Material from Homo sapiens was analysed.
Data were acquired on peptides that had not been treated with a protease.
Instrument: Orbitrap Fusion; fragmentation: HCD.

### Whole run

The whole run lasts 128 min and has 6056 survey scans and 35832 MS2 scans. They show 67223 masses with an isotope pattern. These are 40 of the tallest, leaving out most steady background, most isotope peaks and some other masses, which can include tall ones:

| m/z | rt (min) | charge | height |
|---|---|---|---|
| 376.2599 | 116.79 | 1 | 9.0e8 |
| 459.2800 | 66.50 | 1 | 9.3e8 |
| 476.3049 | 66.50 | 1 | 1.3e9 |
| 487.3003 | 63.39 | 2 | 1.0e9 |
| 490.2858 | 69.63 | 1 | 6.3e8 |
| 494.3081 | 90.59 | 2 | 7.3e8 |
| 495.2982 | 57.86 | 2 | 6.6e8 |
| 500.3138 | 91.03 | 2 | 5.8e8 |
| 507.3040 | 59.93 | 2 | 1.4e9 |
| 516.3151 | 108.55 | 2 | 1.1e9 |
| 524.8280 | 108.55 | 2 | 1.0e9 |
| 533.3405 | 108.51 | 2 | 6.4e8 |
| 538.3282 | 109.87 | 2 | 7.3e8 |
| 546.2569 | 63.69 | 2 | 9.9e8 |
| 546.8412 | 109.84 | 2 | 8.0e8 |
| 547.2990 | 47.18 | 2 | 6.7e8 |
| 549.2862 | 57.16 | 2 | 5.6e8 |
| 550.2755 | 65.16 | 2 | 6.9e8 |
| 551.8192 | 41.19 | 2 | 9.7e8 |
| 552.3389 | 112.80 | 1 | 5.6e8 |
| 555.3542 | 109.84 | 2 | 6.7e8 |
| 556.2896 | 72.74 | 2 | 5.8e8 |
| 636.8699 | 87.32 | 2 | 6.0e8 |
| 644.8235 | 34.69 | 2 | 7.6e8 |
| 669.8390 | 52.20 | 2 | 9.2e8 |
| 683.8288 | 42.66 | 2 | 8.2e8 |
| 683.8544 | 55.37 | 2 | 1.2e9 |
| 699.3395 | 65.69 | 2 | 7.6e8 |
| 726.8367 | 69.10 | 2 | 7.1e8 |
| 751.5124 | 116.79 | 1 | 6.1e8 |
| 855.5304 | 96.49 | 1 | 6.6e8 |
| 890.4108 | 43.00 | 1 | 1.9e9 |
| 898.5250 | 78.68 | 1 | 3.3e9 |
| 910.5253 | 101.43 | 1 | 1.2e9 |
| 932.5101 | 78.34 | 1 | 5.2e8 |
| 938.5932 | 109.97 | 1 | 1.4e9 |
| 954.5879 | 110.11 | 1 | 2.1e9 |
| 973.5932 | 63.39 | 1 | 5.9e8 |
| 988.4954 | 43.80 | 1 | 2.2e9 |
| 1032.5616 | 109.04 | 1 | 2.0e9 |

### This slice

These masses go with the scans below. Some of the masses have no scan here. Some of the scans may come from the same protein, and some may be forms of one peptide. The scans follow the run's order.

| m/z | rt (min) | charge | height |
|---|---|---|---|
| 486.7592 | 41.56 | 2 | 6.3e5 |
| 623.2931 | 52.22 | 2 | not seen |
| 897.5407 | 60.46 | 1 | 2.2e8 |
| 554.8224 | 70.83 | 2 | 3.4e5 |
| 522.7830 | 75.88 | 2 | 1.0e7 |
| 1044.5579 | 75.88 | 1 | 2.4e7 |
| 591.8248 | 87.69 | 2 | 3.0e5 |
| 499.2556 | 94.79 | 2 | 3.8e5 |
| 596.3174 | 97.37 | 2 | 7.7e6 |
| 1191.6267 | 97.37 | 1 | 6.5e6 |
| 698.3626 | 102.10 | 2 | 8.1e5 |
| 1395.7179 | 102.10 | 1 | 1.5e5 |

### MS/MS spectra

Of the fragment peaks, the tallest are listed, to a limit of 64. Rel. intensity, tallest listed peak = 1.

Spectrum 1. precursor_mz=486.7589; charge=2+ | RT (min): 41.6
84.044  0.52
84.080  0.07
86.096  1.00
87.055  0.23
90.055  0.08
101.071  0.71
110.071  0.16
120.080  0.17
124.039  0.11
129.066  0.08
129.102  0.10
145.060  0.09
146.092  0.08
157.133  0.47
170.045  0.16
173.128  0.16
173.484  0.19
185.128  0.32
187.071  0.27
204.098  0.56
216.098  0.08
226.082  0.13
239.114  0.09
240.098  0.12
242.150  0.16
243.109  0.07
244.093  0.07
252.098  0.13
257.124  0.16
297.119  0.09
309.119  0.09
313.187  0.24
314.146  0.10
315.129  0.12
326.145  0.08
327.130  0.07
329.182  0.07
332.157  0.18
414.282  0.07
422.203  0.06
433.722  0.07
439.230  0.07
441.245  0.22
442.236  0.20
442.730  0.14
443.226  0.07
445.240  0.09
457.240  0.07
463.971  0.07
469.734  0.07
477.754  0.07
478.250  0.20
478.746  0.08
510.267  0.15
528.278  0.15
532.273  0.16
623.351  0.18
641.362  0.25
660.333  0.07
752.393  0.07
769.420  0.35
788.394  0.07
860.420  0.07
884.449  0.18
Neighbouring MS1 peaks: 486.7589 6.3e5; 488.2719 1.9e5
Peaks accounted for:
m/z 86.096: Imm-L/I
m/z 101.071: Imm-Q
m/z 204.098: y2
m/z 84.044: Imm-Q-NH3
m/z 157.133: a2
m/z 769.420: b7
m/z 185.128: b2
m/z 187.071: y2-NH3
m/z 641.362: b6
m/z 313.187: b3
m/z 87.055: Imm-N
m/z 441.245: b4
m/z 478.250: precursor-NH3++
m/z 332.157: y3
m/z 884.449: y8-NH3
m/z 623.351: b6-H2O
m/z 257.124: QQ internal
m/z 242.150: LQ internal
m/z 532.273: y5
m/z 510.267: b5-H2O
m/z 528.278: b5
m/z 315.129: y3-NH3
m/z 314.146: y3-H2O
m/z 445.240: y4
m/z 90.055: y1
m/z 216.098: QS internal
m/z 243.109: QN internal
m/z 477.754: precursor-H2O++
m/z 660.333: y6
m/z 752.393: b7-NH3
m/z 443.226: SLQN internal
m/z 457.240: LQQS internal
m/z 788.394: y7
m/z 329.182: QSL internal
Peptide call: ALQQSLQNA (prob. 99%)
Protein: Disco-interacting protein 2 homolog B (DIP2B, Q9P265)

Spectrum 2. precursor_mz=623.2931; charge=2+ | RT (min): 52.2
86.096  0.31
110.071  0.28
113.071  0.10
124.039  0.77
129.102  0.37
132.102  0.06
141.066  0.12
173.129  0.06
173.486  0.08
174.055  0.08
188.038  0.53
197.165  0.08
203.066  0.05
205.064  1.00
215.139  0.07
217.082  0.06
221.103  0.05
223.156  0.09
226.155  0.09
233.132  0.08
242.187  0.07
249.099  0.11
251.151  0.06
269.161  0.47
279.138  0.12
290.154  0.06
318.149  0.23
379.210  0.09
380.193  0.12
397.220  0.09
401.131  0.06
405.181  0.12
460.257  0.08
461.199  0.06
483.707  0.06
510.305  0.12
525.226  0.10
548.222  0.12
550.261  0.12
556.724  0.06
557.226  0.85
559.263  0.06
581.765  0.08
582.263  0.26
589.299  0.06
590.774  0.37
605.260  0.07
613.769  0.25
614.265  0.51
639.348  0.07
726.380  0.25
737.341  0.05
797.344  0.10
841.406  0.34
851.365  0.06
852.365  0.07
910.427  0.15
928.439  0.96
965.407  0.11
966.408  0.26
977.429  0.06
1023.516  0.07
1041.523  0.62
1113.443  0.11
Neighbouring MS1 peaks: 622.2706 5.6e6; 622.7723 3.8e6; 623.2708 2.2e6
Peaks accounted for:
m/z 205.064: b2
m/z 928.439: y8
m/z 1041.523: y9
m/z 269.161: y2
m/z 841.406: y7
m/z 86.096: Imm-L/I
m/z 110.071: Imm-H
m/z 726.380: y6
m/z 318.149: b3
m/z 910.427: y8-H2O
m/z 405.181: b4
m/z 510.305: y4
m/z 380.193: y3-NH3
m/z 141.066: b2-CH4SO
m/z 397.220: y3
m/z 379.210: y3-H2O
m/z 1023.516: y9-H2O
m/z 639.348: y5
m/z 217.082: SE internal
m/z 251.151: y2-H2O
m/z 290.154: a3
m/z 977.429: b9
m/z 132.102: y1
m/z 203.066: SD internal
Peptide call: GM(ox)ISDSELQHI (prob. 99%)
Protein: Zinc finger and BTB domain-containing protein 2 (ZBTB2, Q8N680)

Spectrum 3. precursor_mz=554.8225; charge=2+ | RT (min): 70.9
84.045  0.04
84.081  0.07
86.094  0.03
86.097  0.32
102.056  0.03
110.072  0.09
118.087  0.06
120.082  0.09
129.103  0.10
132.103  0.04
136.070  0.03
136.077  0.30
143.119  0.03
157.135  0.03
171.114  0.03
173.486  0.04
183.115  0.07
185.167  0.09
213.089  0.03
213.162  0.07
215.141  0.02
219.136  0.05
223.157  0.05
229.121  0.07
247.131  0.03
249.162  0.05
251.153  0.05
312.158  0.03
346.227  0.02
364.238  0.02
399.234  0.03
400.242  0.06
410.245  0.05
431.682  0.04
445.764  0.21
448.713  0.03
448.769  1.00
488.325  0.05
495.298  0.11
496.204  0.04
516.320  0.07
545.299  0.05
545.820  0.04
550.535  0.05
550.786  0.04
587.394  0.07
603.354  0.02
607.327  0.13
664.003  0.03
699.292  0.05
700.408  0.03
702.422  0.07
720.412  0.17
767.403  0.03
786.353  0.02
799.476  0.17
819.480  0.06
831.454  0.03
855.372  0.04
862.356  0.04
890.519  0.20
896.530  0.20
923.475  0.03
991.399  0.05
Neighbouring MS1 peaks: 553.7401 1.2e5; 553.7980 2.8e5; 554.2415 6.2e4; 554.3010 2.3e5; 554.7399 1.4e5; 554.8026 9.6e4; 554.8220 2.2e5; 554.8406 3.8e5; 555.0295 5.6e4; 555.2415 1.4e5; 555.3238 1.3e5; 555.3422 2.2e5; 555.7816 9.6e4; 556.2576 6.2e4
Peaks accounted for:
m/z 86.097: Imm-L/I
m/z 445.764: b8++
m/z 890.519: b8
m/z 720.412: b6
m/z 607.327: b5
m/z 495.298: b9++
m/z 110.072: Imm-H
m/z 819.480: b7
m/z 223.157: a2
m/z 410.245: b7++
m/z 251.153: b2
m/z 219.136: y2
m/z 84.045: Imm-E-H2O
m/z 545.820: precursor-H2O++
m/z 102.056: y1-H2O
m/z 346.227: b3-H2O
m/z 364.238: b3
Peptide call: HIIENIVAVT (prob. 99%)
Protein: Ribosomal L1 domain-containing protein 1 (RSL1D1, O76021)

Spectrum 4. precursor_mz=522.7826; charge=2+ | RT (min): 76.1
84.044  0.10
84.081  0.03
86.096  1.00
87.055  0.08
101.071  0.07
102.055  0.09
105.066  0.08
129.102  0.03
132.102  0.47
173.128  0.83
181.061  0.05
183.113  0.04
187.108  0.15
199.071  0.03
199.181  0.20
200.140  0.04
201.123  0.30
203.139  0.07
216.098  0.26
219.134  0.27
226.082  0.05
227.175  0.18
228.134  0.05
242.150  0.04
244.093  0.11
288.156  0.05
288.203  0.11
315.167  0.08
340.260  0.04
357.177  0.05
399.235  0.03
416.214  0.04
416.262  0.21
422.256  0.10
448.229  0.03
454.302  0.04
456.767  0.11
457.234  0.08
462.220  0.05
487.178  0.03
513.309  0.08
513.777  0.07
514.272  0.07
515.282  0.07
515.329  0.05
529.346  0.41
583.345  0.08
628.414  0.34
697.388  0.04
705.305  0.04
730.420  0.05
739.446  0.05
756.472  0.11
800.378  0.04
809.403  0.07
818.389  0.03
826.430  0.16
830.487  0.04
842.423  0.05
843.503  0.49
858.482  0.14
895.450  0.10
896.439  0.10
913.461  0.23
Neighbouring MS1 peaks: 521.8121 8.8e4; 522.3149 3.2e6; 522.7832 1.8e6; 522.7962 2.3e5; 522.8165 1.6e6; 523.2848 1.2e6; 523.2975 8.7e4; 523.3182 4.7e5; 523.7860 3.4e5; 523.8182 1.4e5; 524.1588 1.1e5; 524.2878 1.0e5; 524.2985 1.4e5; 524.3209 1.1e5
Peaks accounted for:
m/z 86.096: Imm-L/I
m/z 132.102: y1
m/z 201.123: y2-H2O
m/z 219.134: y2
m/z 216.098: NE-CO internal
m/z 913.461: b8
m/z 199.181: a2
m/z 227.175: b2
m/z 826.430: b7
m/z 244.093: NE internal
m/z 84.044: Imm-E-H2O
m/z 895.450: b8-H2O
m/z 896.439: b8-NH3
m/z 102.055: Imm-E
m/z 583.345: b5
m/z 87.055: Imm-N
m/z 513.777: precursor-H2O++
m/z 809.403: b7-NH3
m/z 514.272: precursor-NH3++
m/z 462.220: y4
m/z 228.134: LN internal
m/z 226.082: NE-H2O internal
m/z 357.177: LNE internal
m/z 340.260: b3
m/z 705.305: y6
m/z 454.302: b4
m/z 800.378: y7-H2O
m/z 200.140: LN-CO internal
m/z 697.388: b6
m/z 818.389: y7
m/z 487.178: NENE internal
Peptide call: LLLNENESL (prob. 99%)
Protein: Ribosomal L1 domain-containing protein 1 (RSL1D1, O76021)
Likely also present: SLSQVLQRL (2+, m/z 522.31): b3 288.156, y2 288.203, b4 416.214, y3 416.262, b5 515.282, y4 529.346, y5 628.414, y6 756.472, y7 843.503

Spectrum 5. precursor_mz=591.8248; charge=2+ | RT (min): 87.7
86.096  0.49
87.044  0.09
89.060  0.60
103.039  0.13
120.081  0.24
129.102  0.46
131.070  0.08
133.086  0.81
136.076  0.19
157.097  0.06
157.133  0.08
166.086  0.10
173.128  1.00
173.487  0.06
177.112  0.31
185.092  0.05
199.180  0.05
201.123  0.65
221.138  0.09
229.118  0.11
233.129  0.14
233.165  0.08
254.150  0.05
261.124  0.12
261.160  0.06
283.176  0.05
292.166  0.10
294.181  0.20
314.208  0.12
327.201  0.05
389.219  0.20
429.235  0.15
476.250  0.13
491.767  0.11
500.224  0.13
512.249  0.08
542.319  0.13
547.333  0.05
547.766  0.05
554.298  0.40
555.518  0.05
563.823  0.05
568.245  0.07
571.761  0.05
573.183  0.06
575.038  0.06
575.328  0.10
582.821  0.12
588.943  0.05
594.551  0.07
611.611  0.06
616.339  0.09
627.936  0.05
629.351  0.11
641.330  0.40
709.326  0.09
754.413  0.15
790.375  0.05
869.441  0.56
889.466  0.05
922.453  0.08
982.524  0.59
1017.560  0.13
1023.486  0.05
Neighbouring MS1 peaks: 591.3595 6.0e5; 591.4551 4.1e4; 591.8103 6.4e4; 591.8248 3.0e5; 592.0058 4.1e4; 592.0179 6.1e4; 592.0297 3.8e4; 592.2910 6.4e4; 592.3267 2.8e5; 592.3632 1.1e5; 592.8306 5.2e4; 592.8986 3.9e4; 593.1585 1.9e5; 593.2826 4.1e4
Peaks accounted for:
m/z 173.128: a2
m/z 201.123: b2
m/z 982.524: y8
m/z 869.441: y7
m/z 86.096: Imm-L/I
m/z 641.330: y5
m/z 554.298: y4
m/z 120.081: Imm-F
m/z 294.181: y2
m/z 389.219: PYK internal
m/z 136.076: Imm-Y
m/z 754.413: y6
m/z 429.235: b4
m/z 233.129: PY-CO internal
m/z 476.250: SPYK internal
m/z 542.319: b5
m/z 1017.560: b9
m/z 261.124: PY internal
m/z 314.208: b3
m/z 582.821: precursor-H2O++
m/z 491.767: y8++
m/z 229.118: ID internal
m/z 629.351: b6
m/z 292.166: YK internal
m/z 166.086: y1
m/z 157.097: SP-CO internal
m/z 185.092: SP internal
m/z 889.466: b8
Peptide call: SLIDISPYKF (prob. 99%)
Protein: 5-phosphohydroxy-L-lysine phospho-lyase (PHYKPL, Q8IUZ5)

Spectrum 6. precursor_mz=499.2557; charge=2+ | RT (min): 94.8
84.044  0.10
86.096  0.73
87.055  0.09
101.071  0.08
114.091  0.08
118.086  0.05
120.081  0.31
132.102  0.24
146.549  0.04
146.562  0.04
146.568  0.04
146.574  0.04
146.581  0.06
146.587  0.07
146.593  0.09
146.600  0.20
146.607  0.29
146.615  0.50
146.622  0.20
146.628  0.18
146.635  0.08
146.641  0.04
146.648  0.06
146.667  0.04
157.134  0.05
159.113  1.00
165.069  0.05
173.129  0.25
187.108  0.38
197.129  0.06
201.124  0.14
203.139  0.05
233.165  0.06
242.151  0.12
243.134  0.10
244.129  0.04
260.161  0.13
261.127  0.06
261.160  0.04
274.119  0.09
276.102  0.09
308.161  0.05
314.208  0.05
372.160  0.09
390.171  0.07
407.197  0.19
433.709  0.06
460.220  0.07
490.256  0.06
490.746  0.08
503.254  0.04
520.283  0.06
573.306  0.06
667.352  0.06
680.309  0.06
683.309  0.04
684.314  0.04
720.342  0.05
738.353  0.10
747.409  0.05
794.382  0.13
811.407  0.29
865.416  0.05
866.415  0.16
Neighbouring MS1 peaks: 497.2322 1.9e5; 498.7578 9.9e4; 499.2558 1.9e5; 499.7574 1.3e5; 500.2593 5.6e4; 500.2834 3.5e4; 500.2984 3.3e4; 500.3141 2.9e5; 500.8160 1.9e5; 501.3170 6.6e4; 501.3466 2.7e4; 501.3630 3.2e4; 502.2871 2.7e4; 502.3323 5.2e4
Peaks accounted for:
m/z 159.113: a2
m/z 86.096: Imm-L/I
m/z 187.108: b2
m/z 120.081: Imm-F
m/z 811.407: y7
m/z 132.102: y1
m/z 407.197: y3
m/z 866.415: b8
m/z 794.382: y7-NH3
m/z 260.161: y2
m/z 242.151: y2-H2O
m/z 243.134: y2-NH3
m/z 84.044: Imm-Q-NH3
m/z 738.353: b7
m/z 276.102: M(ox)Q internal
m/z 114.091: y1-H2O
m/z 101.071: Imm-Q
m/z 490.746: precursor-NH3++
m/z 460.220: b5-H2O
m/z 390.171: y3-NH3
m/z 667.352: y5
m/z 573.306: b6-H2O
m/z 233.165: FL-CO internal
m/z 520.283: y4
m/z 490.256: precursor-H2O++
m/z 261.127: LM(ox) internal
m/z 747.409: y7-CH4SO
m/z 720.342: b7-H2O
m/z 261.160: FL internal
m/z 503.254: y4-NH3
m/z 244.129: b3
Peptide call: SVGSFLM(ox)QL (prob. 99%)
Protein: 5-phosphohydroxy-L-lysine phospho-lyase (PHYKPL, Q8IUZ5)

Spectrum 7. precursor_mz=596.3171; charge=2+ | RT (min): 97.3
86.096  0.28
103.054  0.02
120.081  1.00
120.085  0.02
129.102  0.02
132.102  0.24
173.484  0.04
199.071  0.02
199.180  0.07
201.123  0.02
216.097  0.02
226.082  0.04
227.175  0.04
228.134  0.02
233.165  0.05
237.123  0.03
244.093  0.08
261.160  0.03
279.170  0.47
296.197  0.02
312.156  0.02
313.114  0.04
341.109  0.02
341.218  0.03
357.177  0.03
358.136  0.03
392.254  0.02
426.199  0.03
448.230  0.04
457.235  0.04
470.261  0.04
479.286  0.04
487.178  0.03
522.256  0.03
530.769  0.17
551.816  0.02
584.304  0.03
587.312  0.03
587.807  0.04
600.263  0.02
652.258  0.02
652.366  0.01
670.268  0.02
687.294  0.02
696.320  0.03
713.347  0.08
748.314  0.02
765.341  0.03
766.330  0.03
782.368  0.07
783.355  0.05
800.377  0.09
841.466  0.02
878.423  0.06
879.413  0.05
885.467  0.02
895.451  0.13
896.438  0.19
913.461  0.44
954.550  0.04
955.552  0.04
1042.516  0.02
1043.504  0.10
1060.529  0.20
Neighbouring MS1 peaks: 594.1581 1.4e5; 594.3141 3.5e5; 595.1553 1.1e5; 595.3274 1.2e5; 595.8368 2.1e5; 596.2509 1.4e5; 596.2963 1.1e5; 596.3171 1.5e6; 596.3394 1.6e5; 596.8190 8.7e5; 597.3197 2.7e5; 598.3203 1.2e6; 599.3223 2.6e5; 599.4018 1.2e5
Peaks accounted for:
m/z 120.081: Imm-F
m/z 279.170: y2
m/z 913.461: b8
m/z 86.096: Imm-L/I
m/z 132.102: y1
m/z 1060.529: b9
m/z 896.438: b8-NH3
m/z 895.451: b8-H2O
m/z 1043.504: b9-NH3
m/z 800.377: b7
m/z 713.347: b6
m/z 244.093: NE internal
m/z 782.368: b7-H2O
m/z 199.180: a2
m/z 783.355: b7-NH3
m/z 227.175: b2
m/z 226.082: NE-H2O internal
m/z 479.286: y4
m/z 470.261: b4
m/z 587.807: precursor-NH3++
m/z 587.312: precursor-H2O++
m/z 261.160: y2-H2O
m/z 358.136: NEN internal
m/z 341.218: b3
m/z 357.177: LNE internal
m/z 487.178: NENE internal
m/z 584.304: b5
m/z 696.320: b6-NH3
m/z 1042.516: b9-H2O
m/z 216.097: NE-CO internal
m/z 228.134: LN internal
m/z 392.254: y3
m/z 885.467: a8
m/z 201.123: SL internal
Peptide call: LLNENESLFL (prob. 98%)
Protein: Ribosomal L1 domain-containing protein 1 (RSL1D1, O76021)

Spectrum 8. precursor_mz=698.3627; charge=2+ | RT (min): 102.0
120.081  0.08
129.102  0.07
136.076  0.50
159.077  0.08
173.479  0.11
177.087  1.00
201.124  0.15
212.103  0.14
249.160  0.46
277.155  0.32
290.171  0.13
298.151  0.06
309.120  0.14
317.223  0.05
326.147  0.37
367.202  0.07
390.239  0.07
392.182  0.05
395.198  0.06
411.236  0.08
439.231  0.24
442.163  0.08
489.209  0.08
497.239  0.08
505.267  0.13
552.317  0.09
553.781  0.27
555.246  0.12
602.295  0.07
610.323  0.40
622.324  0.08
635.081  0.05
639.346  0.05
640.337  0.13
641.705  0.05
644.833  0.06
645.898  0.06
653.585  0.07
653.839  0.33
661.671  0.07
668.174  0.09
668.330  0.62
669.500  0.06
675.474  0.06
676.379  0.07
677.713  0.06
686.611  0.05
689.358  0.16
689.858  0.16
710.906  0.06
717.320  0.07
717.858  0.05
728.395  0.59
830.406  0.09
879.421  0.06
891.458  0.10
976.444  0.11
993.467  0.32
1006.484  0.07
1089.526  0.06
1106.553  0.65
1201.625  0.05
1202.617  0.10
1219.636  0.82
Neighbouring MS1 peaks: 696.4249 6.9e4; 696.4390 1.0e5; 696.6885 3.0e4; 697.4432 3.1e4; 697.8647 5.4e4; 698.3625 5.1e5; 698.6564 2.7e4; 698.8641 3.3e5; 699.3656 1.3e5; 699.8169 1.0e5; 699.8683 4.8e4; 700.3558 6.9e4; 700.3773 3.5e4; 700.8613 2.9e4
Peaks accounted for:
m/z 177.087: y2
m/z 1219.636: b10
m/z 1106.553: b9
m/z 668.330: b5
m/z 728.395: y7
m/z 136.076: Imm-Y
m/z 249.160: a2
m/z 326.147: PNN internal
m/z 993.467: b8
m/z 277.155: b2
m/z 439.231: PNNL internal
m/z 689.858: precursor-H2O++ 13C
m/z 689.358: precursor-H2O++
m/z 201.124: LS internal
m/z 212.103: PN internal
m/z 640.337: a5
m/z 505.267: b4
m/z 290.171: y3
m/z 976.444: b8-NH3
m/z 1202.617: b10-NH3
m/z 891.458: y8
m/z 552.317: PNNLL internal
m/z 489.209: YPNN internal
m/z 159.077: y2-H2O
m/z 1006.484: y9
m/z 390.239: b3
m/z 1089.526: b9-NH3
m/z 879.421: b7
m/z 639.346: PNNLLS internal
m/z 392.182: LDY internal
m/z 1201.625: b10-H2O
Peptide call: YLLDYPNNLLSA (prob. 99%)
Protein: Ankyrin repeat domain-containing protein 17 (ANKRD17, O75179)

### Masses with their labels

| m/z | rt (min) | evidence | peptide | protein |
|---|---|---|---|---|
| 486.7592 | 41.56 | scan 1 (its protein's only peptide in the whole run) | ALQQSLQNA | DIP2B (rests on one peptide) |
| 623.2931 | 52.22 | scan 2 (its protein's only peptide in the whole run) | GM(ox)ISDSELQHI | ZBTB2 (rests on one peptide) |
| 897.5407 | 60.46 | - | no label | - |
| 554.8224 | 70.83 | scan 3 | HIIENIVAVT | RSL1D1 |
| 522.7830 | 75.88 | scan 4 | LLLNENESL | RSL1D1 |
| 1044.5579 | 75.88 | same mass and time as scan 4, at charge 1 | LLLNENESL | RSL1D1 |
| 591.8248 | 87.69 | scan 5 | SLIDISPYKF | PHYKPL |
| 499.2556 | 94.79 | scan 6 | SVGSFLM(ox)QL | PHYKPL |
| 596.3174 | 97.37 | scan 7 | LLNENESLFL | RSL1D1 |
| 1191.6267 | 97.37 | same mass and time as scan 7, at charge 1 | LLNENESLFL | RSL1D1 |
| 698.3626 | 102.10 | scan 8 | YLLDYPNNLLSA | ANKRD17 |
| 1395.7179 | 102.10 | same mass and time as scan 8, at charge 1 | YLLDYPNNLLSA | ANKRD17 |

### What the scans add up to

- Scans 3, 4 and 7: 3 peptides of Ribosomal L1 domain-containing protein 1 (RSL1D1, O76021). These scans cover residues 56-66 and 225-234 of its 490 residues.
- Scans 5 and 6: 2 peptides of 5-phosphohydroxy-L-lysine phospho-lyase (PHYKPL, Q8IUZ5). These scans cover residues 146-155 and 338-346 of its 450 residues.